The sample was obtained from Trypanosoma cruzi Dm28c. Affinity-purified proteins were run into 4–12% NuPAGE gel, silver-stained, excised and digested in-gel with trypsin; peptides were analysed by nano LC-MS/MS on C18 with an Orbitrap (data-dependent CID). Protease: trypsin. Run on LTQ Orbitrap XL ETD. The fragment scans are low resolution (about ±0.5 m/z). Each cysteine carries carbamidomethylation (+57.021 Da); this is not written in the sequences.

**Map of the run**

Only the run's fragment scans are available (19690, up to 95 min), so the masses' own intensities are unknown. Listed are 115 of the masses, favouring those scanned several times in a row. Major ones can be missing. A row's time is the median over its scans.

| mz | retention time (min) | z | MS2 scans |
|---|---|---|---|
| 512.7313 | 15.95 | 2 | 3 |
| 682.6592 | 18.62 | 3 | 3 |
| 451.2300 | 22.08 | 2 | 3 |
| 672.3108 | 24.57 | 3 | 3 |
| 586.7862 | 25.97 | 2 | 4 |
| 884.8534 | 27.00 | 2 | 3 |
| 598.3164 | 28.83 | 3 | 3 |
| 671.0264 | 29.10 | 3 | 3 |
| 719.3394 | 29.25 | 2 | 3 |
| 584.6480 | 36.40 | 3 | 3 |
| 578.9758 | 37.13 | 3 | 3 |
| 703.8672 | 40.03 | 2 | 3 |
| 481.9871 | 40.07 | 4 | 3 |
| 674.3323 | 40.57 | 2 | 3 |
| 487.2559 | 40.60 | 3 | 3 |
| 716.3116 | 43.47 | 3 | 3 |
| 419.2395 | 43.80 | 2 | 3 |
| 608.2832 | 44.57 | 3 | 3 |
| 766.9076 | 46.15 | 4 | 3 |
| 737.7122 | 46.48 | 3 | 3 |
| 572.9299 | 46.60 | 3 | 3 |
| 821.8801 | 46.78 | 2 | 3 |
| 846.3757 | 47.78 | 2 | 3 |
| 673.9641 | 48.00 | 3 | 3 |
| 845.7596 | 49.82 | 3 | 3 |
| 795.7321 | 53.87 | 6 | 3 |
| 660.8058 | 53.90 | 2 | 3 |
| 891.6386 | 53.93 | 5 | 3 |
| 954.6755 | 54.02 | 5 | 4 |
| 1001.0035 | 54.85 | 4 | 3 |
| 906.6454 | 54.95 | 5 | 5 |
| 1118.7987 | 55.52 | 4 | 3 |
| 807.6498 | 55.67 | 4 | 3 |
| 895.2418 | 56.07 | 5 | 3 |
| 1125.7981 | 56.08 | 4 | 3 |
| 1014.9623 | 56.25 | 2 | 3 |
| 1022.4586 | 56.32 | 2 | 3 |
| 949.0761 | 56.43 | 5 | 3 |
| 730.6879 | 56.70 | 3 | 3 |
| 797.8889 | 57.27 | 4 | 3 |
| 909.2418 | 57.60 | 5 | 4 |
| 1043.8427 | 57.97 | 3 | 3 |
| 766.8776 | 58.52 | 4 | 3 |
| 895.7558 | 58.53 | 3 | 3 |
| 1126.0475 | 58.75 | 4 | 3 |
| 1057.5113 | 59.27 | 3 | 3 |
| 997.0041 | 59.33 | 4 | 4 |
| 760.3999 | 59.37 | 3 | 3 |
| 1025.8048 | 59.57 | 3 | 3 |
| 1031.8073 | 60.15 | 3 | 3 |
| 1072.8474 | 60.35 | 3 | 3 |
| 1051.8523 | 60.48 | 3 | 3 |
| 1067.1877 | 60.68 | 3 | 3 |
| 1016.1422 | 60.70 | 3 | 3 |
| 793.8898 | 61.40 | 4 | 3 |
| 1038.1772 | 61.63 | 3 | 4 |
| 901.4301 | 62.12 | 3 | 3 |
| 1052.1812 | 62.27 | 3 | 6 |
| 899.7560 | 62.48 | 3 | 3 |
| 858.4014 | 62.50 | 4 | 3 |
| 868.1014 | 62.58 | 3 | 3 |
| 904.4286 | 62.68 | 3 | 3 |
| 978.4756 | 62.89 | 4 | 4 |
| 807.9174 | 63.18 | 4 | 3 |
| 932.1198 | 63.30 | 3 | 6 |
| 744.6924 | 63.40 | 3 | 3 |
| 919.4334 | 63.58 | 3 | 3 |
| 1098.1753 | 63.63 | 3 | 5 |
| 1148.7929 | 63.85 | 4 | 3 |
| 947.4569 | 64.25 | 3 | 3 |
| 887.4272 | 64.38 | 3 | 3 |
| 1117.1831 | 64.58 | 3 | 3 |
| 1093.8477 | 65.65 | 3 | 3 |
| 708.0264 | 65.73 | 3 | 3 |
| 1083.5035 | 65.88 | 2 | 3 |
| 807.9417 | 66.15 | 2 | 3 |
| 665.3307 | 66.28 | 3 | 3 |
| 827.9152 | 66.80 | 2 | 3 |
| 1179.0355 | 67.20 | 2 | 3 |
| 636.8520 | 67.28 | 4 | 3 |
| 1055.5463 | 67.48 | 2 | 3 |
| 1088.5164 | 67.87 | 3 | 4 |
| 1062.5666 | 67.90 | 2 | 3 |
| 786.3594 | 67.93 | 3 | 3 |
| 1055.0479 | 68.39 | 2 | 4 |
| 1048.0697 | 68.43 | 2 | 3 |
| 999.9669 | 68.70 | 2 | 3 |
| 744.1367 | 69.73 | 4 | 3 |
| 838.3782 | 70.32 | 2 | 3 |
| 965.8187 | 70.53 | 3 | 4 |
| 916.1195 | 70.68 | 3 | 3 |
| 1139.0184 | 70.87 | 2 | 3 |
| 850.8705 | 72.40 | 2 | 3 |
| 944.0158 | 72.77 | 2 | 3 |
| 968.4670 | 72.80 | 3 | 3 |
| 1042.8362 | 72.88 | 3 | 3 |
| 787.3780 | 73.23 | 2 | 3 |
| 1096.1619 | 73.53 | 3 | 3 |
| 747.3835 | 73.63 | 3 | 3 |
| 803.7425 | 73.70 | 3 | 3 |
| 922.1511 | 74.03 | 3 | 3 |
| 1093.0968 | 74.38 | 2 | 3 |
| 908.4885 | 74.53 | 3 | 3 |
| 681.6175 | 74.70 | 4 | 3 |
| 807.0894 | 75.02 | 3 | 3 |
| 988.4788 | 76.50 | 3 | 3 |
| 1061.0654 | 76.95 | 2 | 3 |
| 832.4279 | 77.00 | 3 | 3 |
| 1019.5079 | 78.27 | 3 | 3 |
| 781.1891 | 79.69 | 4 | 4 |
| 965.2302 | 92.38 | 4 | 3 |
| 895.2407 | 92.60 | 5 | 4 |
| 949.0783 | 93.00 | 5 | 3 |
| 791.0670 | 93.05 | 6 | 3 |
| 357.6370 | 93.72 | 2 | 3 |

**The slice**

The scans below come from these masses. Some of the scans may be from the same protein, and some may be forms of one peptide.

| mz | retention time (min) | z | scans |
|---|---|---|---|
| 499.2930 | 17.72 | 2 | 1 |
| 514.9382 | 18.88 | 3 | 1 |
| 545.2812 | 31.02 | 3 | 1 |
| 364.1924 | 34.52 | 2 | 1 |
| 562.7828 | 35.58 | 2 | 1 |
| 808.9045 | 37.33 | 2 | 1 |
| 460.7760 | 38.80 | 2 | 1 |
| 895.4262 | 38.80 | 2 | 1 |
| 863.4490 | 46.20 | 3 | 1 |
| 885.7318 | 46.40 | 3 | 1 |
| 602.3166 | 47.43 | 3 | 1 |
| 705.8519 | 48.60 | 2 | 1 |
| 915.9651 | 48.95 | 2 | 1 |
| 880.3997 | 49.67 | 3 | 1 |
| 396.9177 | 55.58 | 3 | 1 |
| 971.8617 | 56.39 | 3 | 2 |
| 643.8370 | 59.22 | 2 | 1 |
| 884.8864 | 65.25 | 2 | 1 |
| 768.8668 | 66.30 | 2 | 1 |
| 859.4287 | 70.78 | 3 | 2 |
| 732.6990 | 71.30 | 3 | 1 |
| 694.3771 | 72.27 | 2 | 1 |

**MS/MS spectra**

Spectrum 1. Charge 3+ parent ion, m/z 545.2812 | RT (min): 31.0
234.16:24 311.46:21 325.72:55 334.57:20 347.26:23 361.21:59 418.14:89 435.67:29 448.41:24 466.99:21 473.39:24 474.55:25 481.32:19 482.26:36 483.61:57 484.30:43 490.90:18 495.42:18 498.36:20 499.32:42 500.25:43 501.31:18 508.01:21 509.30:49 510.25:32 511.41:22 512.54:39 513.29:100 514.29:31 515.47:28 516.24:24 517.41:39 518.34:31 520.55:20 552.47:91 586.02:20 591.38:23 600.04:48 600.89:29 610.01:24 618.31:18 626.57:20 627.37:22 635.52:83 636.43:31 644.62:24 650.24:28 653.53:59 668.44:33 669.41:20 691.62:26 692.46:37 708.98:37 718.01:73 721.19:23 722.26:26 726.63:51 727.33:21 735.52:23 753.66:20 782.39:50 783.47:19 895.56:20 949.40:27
Hits: {"QAESDHAINHLAISK": 0.99}
Annotated peaks: 234.16 y2; 334.57 b6++ or y6++; 347.26 y3; 418.14 y4; 448.41 y8++; 483.61 b9++ or y9++; 552.47 y10++ or b10++; 610.01 y11++; 644.62 b12++ or y12-H2O++; 650.24 b6-H2O or y6-H2O; 653.53 y12++; 668.44 y6; 718.01 y13++; 735.52 b14-H2O++; 753.66 y14++; 782.39 y7; 783.47 y7 13C; 895.56 y8

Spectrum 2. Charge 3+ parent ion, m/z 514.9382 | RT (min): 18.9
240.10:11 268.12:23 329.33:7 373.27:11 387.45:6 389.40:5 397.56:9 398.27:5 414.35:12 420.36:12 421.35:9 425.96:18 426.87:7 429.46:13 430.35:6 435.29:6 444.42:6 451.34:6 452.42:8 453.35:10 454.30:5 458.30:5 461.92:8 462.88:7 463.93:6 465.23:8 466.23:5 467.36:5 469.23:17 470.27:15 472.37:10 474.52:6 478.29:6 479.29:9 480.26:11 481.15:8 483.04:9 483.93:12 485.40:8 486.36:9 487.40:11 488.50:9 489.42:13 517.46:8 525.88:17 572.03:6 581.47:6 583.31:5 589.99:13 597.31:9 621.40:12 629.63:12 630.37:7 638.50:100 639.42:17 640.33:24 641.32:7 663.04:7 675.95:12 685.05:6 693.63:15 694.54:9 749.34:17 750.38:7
Hits: {"[Gln->pyro-Glu]-QRPQQQHGARPTR": 0.99}
Annotated peaks: 240.10 a2; 268.12 b2; 329.33 y6++; 373.27 y3; 461.92 y8++; 472.37 b8++; 525.88 y9++; 589.99 y10++; 621.40 b5; 638.50 y11++; 685.05 b12++; 749.34 b6; 750.38 b6 13C

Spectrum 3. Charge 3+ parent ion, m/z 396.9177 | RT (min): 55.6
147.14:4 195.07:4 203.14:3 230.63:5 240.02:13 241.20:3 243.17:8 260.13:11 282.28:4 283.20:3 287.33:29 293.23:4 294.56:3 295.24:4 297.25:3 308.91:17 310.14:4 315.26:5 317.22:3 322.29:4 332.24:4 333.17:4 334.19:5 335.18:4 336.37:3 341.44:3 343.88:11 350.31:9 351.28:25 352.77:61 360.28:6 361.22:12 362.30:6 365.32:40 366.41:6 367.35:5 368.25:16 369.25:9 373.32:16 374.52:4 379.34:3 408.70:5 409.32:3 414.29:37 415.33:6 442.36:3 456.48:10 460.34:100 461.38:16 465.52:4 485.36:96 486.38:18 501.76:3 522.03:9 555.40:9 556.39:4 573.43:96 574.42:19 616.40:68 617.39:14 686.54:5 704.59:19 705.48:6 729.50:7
Hits: {"KSVVAMLSLLK": 0.99}
Annotated peaks: 147.14 y1; 243.17 b5++ or y2-NH3; 260.13 y2; 287.33 y5++ or a3; 297.25 b3-H2O; 308.91 b6++; 315.26 b3; 343.88 y6-H2O++; 352.77 y6++; 365.32 b7++; 373.32 y3; 414.29 b4; 415.33 b4 13C; 442.36 y4-H2O; 456.48 b9-H2O++; 460.34 y4; 461.38 y4 13C; 485.36 b5; 486.38 b5 13C; 522.03 b10++ or y10-H2O++; 555.40 y5-H2O; 573.43 y5; 574.42 y5 13C; 616.40 b6; 617.39 b6 13C; 704.59 y6; 705.48 y6 13C; 729.50 b7

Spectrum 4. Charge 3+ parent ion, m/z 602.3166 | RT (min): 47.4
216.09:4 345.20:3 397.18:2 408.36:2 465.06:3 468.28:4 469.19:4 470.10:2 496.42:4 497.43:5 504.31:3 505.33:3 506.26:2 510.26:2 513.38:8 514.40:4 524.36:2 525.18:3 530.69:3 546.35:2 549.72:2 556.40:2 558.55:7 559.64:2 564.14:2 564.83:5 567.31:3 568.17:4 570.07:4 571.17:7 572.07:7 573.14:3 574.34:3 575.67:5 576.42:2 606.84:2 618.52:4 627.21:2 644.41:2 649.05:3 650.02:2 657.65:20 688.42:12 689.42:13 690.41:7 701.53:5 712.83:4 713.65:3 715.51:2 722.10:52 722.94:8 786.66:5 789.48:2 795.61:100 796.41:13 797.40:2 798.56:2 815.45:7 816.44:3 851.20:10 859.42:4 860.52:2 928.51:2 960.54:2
Hits: {"NTFETANVINGMPLRK": 0.99}
Annotated peaks: 216.09 b2; 345.20 b3-H2O; 513.38 y4; 606.84 y11++; 657.65 y12++; 701.53 y6; 722.10 y13++; 795.61 y14++; 815.45 y7; 816.44 y7 13C; 928.51 y8

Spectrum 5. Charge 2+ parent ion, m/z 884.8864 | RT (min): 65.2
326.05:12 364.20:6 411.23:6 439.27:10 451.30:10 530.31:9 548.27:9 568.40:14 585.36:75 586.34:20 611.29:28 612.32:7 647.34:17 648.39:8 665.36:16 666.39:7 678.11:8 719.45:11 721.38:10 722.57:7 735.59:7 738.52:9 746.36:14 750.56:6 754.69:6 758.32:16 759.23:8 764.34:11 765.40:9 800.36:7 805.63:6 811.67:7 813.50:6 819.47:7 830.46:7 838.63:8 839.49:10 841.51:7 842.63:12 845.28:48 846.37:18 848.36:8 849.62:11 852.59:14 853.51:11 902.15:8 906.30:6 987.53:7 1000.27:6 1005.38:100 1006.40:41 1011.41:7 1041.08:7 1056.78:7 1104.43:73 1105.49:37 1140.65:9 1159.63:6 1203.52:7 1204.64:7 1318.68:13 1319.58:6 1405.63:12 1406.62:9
Hits: {"SFESDVVCSFCYLR": 0.99}
Annotated peaks: 364.20 b3; 451.30 y3 or b4; 548.27 b5-H2O; 611.29 y4; 612.32 y4 13C; 647.34 b6-H2O; 648.39 b6-H2O 13C; 665.36 b6; 666.39 b6 13C; 746.36 b7-H2O; 758.32 y5; 759.23 y5 13C; 764.34 b7; 841.51 y13++; 845.28 y6; 846.37 y6 13C; 906.30 b8-H2O; 987.53 y7-H2O; 1005.38 y7; 1006.40 y7 13C; 1011.41 b9; 1104.43 y8; 1105.49 y8 13C; 1203.52 y9; 1318.68 y10; 1319.58 y10 13C; 1405.63 y11; 1406.62 y11 13C

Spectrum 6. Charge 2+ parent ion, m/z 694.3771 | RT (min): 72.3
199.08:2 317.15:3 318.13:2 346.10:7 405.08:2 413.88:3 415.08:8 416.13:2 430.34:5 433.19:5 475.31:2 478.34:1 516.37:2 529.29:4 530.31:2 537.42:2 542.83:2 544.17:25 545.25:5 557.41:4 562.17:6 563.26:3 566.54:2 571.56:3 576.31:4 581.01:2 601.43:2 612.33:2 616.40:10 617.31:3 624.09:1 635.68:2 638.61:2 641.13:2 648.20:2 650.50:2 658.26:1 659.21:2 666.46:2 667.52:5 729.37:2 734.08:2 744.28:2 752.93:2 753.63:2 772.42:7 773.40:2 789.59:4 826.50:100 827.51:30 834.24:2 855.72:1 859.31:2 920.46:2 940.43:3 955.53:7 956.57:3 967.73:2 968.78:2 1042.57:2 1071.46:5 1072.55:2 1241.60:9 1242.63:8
Hits: {"[Gln->pyro-Glu]-QYASEPLSVLGIK": 0.99}
Annotated peaks: 317.15 y3; 346.10 b3; 405.08 a4; 413.88 y8++; 415.08 b4-H2O; 430.34 y4; 433.19 b4; 529.29 y5; 530.31 y5 13C; 544.17 b5-H2O; 557.41 y11++; 562.17 b5; 616.40 y6; 617.31 y6 13C; 659.21 b6; 772.42 b7; 773.40 b7 13C; 826.50 y8; 827.51 y8 13C; 859.31 b8; 940.43 b9-H2O; 955.53 y9; 956.57 y9 13C; 1071.46 b10; 1072.55 b10 13C; 1241.60 b12; 1242.63 b12 13C

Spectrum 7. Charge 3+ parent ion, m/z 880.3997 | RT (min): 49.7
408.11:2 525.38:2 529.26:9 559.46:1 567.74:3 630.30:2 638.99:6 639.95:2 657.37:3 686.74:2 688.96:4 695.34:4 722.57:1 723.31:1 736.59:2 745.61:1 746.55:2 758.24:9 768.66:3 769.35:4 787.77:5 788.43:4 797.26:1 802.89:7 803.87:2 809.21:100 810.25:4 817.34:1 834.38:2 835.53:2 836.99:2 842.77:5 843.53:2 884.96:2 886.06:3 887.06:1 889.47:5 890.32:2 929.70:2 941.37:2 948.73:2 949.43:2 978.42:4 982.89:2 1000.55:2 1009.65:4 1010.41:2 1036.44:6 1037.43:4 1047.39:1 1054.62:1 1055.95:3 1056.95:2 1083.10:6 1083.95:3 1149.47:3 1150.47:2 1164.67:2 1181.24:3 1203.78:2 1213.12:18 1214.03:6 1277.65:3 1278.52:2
Hits: {"ITPYM[Oxidation]CSPCHVQLFMTQPQER": 0.99}
Annotated peaks: 529.26 y4; 657.37 y5; 688.96 y11++; 758.24 y6; 809.21 y19+++; 886.06 y14++; 889.47 y7; 890.32 y7 13C; 1009.65 y16++; 1036.44 y8; 1037.43 y8 13C; 1055.95 b17++; 1083.10 y17++; 1149.47 y9; 1150.47 y9 13C; 1164.67 y18++; 1213.12 y19++; 1277.65 y10; 1278.52 y10 13C

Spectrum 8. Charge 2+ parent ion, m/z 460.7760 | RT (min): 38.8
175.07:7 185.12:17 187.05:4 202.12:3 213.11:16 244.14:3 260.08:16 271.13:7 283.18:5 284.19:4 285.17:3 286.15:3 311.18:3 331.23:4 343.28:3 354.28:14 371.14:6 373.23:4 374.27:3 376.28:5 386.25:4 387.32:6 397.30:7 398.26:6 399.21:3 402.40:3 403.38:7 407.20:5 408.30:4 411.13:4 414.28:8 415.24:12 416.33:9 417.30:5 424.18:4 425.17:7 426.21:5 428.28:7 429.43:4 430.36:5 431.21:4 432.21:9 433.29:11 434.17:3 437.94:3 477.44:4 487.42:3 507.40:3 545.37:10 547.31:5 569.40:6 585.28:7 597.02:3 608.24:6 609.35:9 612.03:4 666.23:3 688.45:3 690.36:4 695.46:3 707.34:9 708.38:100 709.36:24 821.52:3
Hits: {"VIYTSPIK": 0.70}
Annotated peaks: 185.12 a2; 213.11 b2; 260.08 y2; 376.28 b3; 545.37 y5; 690.36 y6-H2O; 708.38 y6; 709.36 y6 13C; 821.52 y7

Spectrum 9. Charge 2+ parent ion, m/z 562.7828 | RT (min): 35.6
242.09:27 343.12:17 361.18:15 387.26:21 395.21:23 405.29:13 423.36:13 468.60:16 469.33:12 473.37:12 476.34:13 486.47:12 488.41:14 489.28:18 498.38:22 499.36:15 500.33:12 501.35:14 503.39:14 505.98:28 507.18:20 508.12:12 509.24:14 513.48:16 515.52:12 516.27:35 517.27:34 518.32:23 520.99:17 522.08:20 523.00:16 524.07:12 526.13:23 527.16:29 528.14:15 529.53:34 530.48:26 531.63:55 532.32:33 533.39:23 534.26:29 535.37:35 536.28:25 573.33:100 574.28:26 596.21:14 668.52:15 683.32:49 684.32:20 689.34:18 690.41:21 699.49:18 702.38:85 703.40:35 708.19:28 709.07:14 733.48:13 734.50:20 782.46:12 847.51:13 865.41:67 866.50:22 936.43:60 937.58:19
Hits: {"TSAYEGEIVR": 0.99}
Annotated peaks: 242.09 b3-H2O; 387.26 y3; 395.21 a4; 516.27 y4; 534.26 b5-H2O; 573.33 y5; 574.28 y5 13C; 702.38 y6; 703.40 y6 13C; 865.41 y7; 866.50 y7 13C; 936.43 y8; 937.58 y8 13C

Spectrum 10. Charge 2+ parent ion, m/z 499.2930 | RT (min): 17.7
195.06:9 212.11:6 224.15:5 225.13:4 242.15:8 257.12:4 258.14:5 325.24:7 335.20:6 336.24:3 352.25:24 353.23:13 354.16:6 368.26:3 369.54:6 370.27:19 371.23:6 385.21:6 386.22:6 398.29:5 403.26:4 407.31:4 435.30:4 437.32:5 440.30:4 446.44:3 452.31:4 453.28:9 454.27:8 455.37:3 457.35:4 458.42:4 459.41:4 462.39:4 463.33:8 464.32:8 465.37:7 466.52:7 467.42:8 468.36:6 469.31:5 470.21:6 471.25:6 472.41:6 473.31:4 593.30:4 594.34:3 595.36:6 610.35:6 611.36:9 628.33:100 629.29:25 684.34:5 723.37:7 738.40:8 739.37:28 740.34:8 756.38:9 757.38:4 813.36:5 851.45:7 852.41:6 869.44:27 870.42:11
Hits: {"KLQPQQQK": 0.99}
Annotated peaks: 224.15 b2-H2O; 242.15 b2; 257.12 y2-H2O; 258.14 y2-NH3; 352.25 b3-H2O; 370.27 b3; 371.23 b3 13C; 385.21 y3-H2O; 386.22 y3-NH3; 403.26 y3; 467.42 b4; 595.36 b5; 610.35 y5-H2O; 611.36 y5-NH3; 628.33 y5; 629.29 y5 13C; 723.37 b6; 738.40 y6-H2O; 739.37 y6-NH3; 740.34 y6-NH3 13C; 756.38 y6; 757.38 y6 13C; 851.45 b7; 869.44 y7; 870.42 y7 13C

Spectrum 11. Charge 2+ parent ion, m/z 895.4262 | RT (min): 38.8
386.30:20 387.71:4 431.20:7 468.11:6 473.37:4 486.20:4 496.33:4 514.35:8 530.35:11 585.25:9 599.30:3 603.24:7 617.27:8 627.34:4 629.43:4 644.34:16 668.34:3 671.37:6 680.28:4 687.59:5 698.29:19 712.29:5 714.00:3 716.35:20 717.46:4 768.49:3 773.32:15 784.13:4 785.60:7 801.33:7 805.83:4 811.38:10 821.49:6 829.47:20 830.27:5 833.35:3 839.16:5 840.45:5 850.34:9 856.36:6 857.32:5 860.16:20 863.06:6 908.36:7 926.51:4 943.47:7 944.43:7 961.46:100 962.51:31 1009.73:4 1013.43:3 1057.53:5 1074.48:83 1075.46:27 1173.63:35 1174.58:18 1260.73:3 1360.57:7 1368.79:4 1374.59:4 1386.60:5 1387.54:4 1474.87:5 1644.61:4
Hits: {"ISDDGEVLSTENGSPAAK": 0.99}
Annotated peaks: 386.30 y4; 431.20 b4; 473.37 y5; 530.35 y6; 599.30 b6-H2O; 617.27 b6; 627.34 y7-NH3; 644.34 y7; 698.29 b7-H2O; 716.35 b7; 717.46 b7 13C; 773.32 y8; 801.33 a8; 811.38 b8-H2O; 829.47 b8; 830.27 b8 13C; 856.36 y9-H2O; 943.47 y10-H2O; 944.43 y10-NH3; 961.46 y10; 962.51 y10 13C; 1057.53 y11-NH3; 1074.48 y11; 1075.46 y11 13C; 1173.63 y12; 1174.58 y12 13C; 1386.60 b14-H2O

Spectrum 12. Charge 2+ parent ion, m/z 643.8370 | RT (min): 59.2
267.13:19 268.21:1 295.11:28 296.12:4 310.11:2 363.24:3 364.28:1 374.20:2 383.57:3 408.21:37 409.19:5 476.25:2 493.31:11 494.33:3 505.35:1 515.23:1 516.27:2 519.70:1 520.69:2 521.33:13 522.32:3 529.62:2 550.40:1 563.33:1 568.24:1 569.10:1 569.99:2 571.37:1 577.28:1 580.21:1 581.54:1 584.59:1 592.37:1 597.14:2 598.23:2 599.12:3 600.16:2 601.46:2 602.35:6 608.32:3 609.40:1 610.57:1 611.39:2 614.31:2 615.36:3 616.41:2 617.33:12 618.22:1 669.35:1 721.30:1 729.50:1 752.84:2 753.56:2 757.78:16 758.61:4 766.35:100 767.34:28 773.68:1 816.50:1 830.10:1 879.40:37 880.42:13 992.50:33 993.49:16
Hits: {"FFIIPTEEYK": 0.99}
Annotated peaks: 267.13 a2; 295.11 b2; 383.57 y6++; 408.21 b3; 409.19 b3 13C; 493.31 a4; 521.33 b4; 522.32 b4 13C; 766.35 y6; 767.34 y6 13C; 879.40 y7; 880.42 y7 13C; 992.50 y8; 993.49 y8 13C

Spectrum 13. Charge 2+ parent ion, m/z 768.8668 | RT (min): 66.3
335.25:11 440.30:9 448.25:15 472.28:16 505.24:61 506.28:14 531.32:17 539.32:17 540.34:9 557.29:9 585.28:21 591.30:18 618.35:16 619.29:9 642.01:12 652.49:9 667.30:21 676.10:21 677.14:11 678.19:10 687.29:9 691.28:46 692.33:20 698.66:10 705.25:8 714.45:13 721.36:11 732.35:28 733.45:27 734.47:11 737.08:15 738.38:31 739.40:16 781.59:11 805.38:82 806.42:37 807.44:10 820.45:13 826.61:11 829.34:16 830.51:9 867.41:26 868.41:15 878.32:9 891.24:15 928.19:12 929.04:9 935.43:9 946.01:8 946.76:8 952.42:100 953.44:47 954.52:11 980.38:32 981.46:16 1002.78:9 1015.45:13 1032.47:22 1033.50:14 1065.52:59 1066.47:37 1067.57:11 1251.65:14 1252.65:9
Hits: {"AADDVLFNWGICR": 0.99}
Annotated peaks: 335.25 y2; 448.25 y3; 472.28 b5; 505.24 y4; 506.28 y4 13C; 557.29 a6; 585.28 b6; 691.28 y5; 692.33 y5 13C; 732.35 b7; 805.38 y6; 806.42 y6 13C; 829.34 b8-NH3; 830.51 b8-NH3 13C; 935.43 y7-NH3; 952.42 y7; 953.44 y7 13C; 1015.45 b9-NH3; 1032.47 b9; 1033.50 b9 13C; 1065.52 y8; 1066.47 y8 13C

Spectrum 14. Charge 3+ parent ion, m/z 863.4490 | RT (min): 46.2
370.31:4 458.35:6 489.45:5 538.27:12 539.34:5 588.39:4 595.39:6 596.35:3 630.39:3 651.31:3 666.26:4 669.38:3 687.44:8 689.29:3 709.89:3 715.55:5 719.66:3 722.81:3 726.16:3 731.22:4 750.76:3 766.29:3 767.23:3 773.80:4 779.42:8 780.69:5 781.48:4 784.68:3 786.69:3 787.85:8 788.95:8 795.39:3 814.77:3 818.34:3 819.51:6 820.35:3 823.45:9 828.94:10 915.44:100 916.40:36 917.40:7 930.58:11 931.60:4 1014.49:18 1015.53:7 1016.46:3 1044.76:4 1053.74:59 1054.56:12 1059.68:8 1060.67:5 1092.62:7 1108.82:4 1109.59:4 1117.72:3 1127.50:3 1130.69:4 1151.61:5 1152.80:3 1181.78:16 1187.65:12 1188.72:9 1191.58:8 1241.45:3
Hits: {"LIGAQPNEEKAPVNIVPENDGEVR": 0.99}
Annotated peaks: 689.29 y6; 818.34 y7; 823.45 b8; 828.94 b16-NH3++ or b16-H2O++; 915.44 y8; 916.40 y8 13C; 1014.49 y9; 1015.53 y9 13C; 1053.74 y19++; 1117.72 y20++; 1127.50 y10; 1151.61 b11; 1152.80 b11 13C; 1181.78 y22++

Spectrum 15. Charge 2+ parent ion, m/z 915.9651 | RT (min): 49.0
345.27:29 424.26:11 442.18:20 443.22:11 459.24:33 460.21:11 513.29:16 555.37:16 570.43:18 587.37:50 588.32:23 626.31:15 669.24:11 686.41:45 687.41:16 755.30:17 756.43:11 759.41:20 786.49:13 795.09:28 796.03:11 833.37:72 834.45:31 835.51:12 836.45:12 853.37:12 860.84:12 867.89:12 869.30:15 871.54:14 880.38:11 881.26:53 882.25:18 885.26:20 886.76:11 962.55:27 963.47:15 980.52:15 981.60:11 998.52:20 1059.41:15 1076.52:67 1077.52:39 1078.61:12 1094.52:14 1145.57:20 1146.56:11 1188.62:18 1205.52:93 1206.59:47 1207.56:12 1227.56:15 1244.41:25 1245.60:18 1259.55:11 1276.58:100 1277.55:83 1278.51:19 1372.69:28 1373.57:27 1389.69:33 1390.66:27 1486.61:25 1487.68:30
Hits: {"LEAQLAENEFVQNPTK": 0.99}
Annotated peaks: 345.27 y3; 424.26 b4-H2O; 442.18 b4; 459.24 y4; 460.21 y4 13C; 555.37 b5; 587.37 y5; 588.32 y5 13C; 626.31 b6; 686.41 y6; 687.41 y6 13C; 755.30 b7; 756.43 b7 13C; 759.41 y13++; 795.09 y14++; 833.37 y7; 834.45 y7 13C; 869.30 b8; 962.55 y8; 963.47 y8 13C; 980.52 b9-H2O; 981.60 b9-H2O 13C; 998.52 b9; 1076.52 y9; 1077.52 y9 13C; 1145.57 b10; 1146.56 b10 13C; 1205.52 y10; 1206.59 y10 13C; 1227.56 b11-NH3; 1259.55 y11-NH3; 1276.58 y11; 1277.55 y11 13C; 1372.69 b12; 1373.57 b12 13C; 1389.69 y12; 1390.66 y12 13C; 1486.61 b13

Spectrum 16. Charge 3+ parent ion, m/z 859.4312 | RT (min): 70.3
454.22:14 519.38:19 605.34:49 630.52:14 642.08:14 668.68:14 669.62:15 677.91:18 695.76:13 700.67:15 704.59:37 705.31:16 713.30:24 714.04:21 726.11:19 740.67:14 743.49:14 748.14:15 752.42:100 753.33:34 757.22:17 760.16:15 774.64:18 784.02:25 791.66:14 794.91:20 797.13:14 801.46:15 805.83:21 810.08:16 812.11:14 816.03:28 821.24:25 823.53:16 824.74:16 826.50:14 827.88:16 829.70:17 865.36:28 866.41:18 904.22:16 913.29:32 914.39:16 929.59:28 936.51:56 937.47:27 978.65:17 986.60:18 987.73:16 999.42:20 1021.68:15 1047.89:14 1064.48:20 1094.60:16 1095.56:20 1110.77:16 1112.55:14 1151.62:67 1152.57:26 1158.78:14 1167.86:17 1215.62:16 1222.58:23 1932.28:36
Hits: {"ELNDIREELNQASQAIFSEELK": 0.99}
Annotated peaks: 454.22 b4-H2O; 605.34 y5; 677.91 b11++; 704.59 b12-H2O++; 713.30 b12++; 752.42 y6; 753.33 y6 13C; 757.22 b13++; 812.11 b14-H2O++; 821.24 b14++; 865.36 y7; 866.41 y7 13C; 913.29 b16++; 936.51 y8; 937.47 y8 13C; 986.60 b17++; 999.42 b8; 1064.48 y9; 1094.60 b19++ or b9-H2O; 1095.56 b9-NH3; 1110.77 y19++; 1112.55 b9; 1151.62 y10; 1152.57 y10 13C; 1167.86 y20++; 1222.58 y11

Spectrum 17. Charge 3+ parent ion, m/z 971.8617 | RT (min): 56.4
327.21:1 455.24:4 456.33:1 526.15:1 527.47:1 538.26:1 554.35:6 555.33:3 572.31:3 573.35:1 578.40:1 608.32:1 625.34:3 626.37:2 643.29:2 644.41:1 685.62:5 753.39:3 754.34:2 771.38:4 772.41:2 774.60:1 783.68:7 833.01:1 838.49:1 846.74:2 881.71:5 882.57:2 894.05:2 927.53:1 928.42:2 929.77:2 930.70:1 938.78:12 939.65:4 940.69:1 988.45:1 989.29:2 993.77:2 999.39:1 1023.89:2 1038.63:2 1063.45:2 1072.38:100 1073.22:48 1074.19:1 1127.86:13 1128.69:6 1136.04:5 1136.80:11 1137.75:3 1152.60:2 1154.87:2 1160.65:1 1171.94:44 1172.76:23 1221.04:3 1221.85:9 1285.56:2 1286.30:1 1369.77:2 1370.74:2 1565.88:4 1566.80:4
Hits: {"ESQQVAQPAVNPVPVPAPKPTEEFLLK": 0.90}
Annotated peaks: 455.24 b4-H2O; 456.33 b4-H2O 13C; 554.35 b5-H2O; 572.31 b5; 573.35 b5 13C; 643.29 b6; 644.41 b6 13C; 685.62 y12++; 753.39 b7-H2O; 754.34 b7-H2O 13C; 771.38 b7; 772.41 b7 13C; 783.68 y14++; 881.71 y16++; 938.78 y17++; 1023.89 y19++; 1072.38 y20++; 1136.04 y21++; 1171.94 y22++; 1221.04 y23++; 1565.88 y14; 1566.80 y14 13C

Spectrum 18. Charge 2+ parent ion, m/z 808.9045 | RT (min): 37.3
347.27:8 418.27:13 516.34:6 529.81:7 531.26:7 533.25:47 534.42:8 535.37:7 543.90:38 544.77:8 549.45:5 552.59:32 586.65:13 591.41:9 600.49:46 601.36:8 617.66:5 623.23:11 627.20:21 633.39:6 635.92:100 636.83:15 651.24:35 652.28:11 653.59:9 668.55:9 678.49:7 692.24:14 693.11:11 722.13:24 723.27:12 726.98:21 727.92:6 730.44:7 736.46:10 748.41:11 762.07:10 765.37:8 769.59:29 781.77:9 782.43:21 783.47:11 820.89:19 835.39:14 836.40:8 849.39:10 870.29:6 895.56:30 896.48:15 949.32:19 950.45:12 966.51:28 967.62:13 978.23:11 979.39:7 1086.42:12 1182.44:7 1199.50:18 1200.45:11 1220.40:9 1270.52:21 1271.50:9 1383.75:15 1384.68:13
Relative to scan 1, the neutral mass is about 17.03 Da lighter. Shared peaks include that scan's y3, y4, y7, y8 and y12++.
Hits: {"[Gln->pyro-Glu]-QAESDHAINHLAISK": 0.99}
Annotated peaks: 347.27 y3; 418.27 y4; 531.26 y5; 543.90 b10++; 552.59 y10++; 600.49 b11++; 623.23 a6; 633.39 b6-H2O; 635.92 b12++; 651.24 b6; 652.28 b6 13C; 653.59 y12++; 722.13 b7; 723.27 b7 13C; 765.37 y7-NH3; 782.43 y7; 783.47 y7 13C; 835.39 b8; 836.40 b8 13C; 895.56 y8; 896.48 y8 13C; 949.32 b9; 950.45 b9 13C; 966.51 y9; 967.62 y9 13C; 1086.42 b10; 1182.44 b11-NH3; 1199.50 b11; 1200.45 b11 13C; 1270.52 b12; 1271.50 b12 13C; 1383.75 b13; 1384.68 b13 13C

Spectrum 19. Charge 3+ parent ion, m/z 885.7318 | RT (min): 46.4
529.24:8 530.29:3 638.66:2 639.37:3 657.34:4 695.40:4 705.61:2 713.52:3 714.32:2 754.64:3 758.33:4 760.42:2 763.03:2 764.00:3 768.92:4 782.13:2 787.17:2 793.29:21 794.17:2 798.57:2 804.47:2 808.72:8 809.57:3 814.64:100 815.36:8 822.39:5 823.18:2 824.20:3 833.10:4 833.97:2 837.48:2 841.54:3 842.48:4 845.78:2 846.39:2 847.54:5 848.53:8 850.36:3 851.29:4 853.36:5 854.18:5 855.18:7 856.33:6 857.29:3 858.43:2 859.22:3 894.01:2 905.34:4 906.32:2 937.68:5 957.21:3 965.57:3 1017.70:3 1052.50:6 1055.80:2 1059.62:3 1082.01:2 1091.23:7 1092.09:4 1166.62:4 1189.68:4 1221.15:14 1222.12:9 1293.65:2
Against scan 7, this peptide measures about 16.00 Da heavier. Recurring here: that scan's y4, y5 and y6. Shifted by that mass, divided by the ion's charge: that scan's y7 to 905.34, y8 to 1052.50, y10 to 1293.65, y19++ to 1221.15, y19+++ to 814.64.
Hits: {"ITPYM[Oxidation]CSPCHVQLFM[Oxidation]TQPQER": 0.99}
Annotated peaks: 529.24 y4; 530.29 y4 13C; 657.34 y5; 758.33 y6; 793.29 b13-H2O++; 808.72 y19-H2O+++ or y19-NH3+++; 814.64 y19+++; 905.34 y7; 906.32 y7 13C; 1052.50 y8; 1221.15 y19++; 1293.65 y10

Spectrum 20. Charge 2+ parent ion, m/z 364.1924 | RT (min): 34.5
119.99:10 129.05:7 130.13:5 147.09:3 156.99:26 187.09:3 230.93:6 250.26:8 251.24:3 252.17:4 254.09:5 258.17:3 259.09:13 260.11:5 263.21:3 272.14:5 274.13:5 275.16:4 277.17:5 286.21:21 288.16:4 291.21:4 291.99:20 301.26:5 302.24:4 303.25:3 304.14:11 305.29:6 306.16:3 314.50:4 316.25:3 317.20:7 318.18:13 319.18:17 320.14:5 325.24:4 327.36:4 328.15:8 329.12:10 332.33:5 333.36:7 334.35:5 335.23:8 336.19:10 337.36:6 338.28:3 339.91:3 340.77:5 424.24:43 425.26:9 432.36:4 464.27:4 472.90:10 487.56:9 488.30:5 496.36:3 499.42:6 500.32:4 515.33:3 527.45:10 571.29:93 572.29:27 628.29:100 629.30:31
Hits: not identified

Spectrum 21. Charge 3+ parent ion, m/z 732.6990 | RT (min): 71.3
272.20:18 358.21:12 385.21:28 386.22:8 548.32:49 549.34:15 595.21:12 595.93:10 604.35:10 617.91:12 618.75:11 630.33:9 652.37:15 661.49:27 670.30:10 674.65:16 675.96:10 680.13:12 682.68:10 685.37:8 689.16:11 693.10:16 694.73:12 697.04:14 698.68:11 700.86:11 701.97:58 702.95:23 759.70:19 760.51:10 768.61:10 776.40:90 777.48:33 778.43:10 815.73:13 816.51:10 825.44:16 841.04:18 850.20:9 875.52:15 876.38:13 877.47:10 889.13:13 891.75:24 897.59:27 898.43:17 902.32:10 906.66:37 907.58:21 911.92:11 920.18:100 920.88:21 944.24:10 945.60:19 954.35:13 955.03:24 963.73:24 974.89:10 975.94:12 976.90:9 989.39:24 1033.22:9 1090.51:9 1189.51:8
Hits: {"[Acetyl]-TTIGTYNEEGVNVDLYIPR": 0.99}
Annotated peaks: 272.20 y2; 358.21 b3; 385.21 y3; 386.22 y3 13C; 548.32 y4; 549.34 y4 13C; 604.35 b11++; 661.49 y5 or b12++; 701.97 b13-H2O++; 768.61 b14++; 776.40 y6; 777.48 y6 13C; 841.04 y14++; 875.52 y7; 891.75 y15++; 897.59 b16-H2O++; 906.66 b16++; 920.18 y16++; 989.39 y8; 1090.51 b10-H2O; 1189.51 b11-H2O

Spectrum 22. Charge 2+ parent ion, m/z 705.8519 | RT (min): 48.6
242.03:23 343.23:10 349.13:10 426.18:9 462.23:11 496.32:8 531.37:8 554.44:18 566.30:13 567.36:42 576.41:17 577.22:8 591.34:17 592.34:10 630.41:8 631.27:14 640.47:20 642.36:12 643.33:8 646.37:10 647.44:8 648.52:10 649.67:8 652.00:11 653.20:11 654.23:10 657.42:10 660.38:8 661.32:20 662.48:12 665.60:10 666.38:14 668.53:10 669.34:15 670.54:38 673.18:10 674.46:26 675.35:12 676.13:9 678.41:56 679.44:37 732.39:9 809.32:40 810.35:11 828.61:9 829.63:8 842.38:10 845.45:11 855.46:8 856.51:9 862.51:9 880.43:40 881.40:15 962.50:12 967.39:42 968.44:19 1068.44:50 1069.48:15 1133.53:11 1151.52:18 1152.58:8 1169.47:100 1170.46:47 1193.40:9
Hits: {"LQTTSAMSELMAK": 0.99}
Annotated peaks: 242.03 b2; 343.23 b3; 349.13 y3; 426.18 b4-H2O; 462.23 y4; 531.37 b5; 591.34 y5; 660.38 y6-H2O; 678.41 y6; 809.32 y7; 810.35 y7 13C; 880.43 y8; 881.40 y8 13C; 967.39 y9; 968.44 y9 13C; 1068.44 y10; 1069.48 y10 13C; 1151.52 y11-H2O; 1152.58 y11-H2O 13C; 1169.47 y11; 1170.46 y11 13C; 1193.40 b11

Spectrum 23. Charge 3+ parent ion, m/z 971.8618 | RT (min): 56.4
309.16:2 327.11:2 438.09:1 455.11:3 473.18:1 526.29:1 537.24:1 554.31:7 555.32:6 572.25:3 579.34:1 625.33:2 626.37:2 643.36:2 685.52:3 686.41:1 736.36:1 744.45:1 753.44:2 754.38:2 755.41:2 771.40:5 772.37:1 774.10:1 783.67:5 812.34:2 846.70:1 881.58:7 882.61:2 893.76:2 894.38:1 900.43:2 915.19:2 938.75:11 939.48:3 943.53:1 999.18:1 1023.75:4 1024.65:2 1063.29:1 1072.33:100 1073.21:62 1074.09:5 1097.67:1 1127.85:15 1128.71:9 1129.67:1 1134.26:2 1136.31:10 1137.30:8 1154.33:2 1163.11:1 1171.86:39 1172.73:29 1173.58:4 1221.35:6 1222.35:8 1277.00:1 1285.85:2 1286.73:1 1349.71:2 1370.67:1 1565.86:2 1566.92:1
The same precursor as scan 17 and at about the same time. Shared peaks include that scan's y14++, y16++, y17++, y19++, y20++, y21++, y22++ and y23++.
Hits: {"ESQQVAQPAVNPVPVPAPKPTEEFLLK": 0.90}
Annotated peaks: 455.11 b4-H2O; 554.31 b5-H2O; 572.25 b5; 643.36 b6; 685.52 y12++; 771.40 b7; 772.37 b7 13C; 783.67 y14++; 881.58 y16++; 938.75 y17++; 939.48 b9; 1023.75 y19++; 1072.33 y20++; 1136.31 y21++; 1171.86 y22++; 1221.35 y23++; 1565.86 y14; 1566.92 y14 13C

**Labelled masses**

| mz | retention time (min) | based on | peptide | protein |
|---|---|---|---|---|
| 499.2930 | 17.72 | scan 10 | KLQPQQQK | 40S ribosomal protein S21 (V5BWF3) |
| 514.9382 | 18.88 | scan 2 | [Gln->pyro-Glu]-QRPQQQHGARPTR | 40S ribosomal protein S21 (V5BWF3) |
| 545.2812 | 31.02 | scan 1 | QAESDHAINHLAISK | 40S ribosomal protein S21 (V5BWF3) |
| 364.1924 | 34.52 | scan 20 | not assigned | - |
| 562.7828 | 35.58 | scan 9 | TSAYEGEIVR | RNA helicase (V5BPT8) |
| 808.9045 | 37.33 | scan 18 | [Gln->pyro-Glu]-QAESDHAINHLAISK | 40S ribosomal protein S21 (V5BWF3) |
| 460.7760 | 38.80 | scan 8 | VIYTSPIK (uncertain) | RNA helicase (V5BPT8), if the peptide is right |
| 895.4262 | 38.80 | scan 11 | ISDDGEVLSTENGSPAAK | C3H1-type domain-containing protein (V5DT45) |
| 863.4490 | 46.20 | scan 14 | LIGAQPNEEKAPVNIVPENDGEVR | C3H1-type domain-containing protein (V5DT45) |
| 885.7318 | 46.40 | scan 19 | ITPYM[Oxidation]CSPCHVQLFM[Oxidation]TQPQER | Putative 60S ribosomal protein L17 (A0A2V2WQK9) |
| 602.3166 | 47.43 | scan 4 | NTFETANVINGMPLRK | Putative 60S ribosomal protein L17 (A0A2V2WQK9) |
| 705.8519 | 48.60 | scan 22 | LQTTSAMSELMAK | C3H1-type domain-containing protein (V5DT45) |
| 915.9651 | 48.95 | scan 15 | LEAQLAENEFVQNPTK | RNA helicase (V5BPT8) |
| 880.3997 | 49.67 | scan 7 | ITPYM[Oxidation]CSPCHVQLFMTQPQER | Putative 60S ribosomal protein L17 (A0A2V2WQK9) |
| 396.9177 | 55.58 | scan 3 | KSVVAMLSLLK | Putative 60S ribosomal protein L17 (A0A2V2WQK9) |
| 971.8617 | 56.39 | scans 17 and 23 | ESQQVAQPAVNPVPVPAPKPTEEFLLK | C3H1-type domain-containing protein (V5DT45) |
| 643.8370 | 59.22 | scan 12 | FFIIPTEEYK | C3H1-type domain-containing protein (V5DT45) |
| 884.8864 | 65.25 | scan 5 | SFESDVVCSFCYLR | C3H1-type domain-containing protein (V5DT45) |
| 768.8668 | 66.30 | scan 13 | AADDVLFNWGICR | RNA helicase (V5BPT8) |
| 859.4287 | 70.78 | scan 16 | ELNDIREELNQASQAIFSEELK | RNA helicase (V5BPT8) |
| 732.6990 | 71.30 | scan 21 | [Acetyl]-TTIGTYNEEGVNVDLYIPR | 40S ribosomal protein S21 (V5BWF3) |
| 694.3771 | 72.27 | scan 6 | [Gln->pyro-Glu]-QYASEPLSVLGIK | C3H1-type domain-containing protein (V5DT45) |

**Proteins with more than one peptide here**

- Scans 1, 2, 10, 18 and 21: 4 peptides of 40S ribosomal protein S21 (TCDM_00667, V5BWF3). These scans cover residues 2-20, 66-80, 139-146 and 166-178 of its 221 residues.
- Scans 3, 4, 7 and 19: 3 peptides of Putative 60S ribosomal protein L17 (C3747_11g332, A0A2V2WQK9). These scans cover residues 28-43, 86-96 and 136-156 of its 166 residues.
- Scans 5, 6, 11, 12, 14, 17, 22 and 23: 7 peptides of C3H1-type domain-containing protein (TCDM_00692, V5DT45). These scans cover residues 44-74, 111-123, 211-237, 270-303 and 350-363 of its 465 residues.
- Scans 9, 13, 15 and 16: 4 peptides of RNA helicase (TCDM_04784, V5BPT8). These scans cover residues 564-576, 700-715, 733-754 and 890-899 of its 948 residues. Scan 8 may belong here too.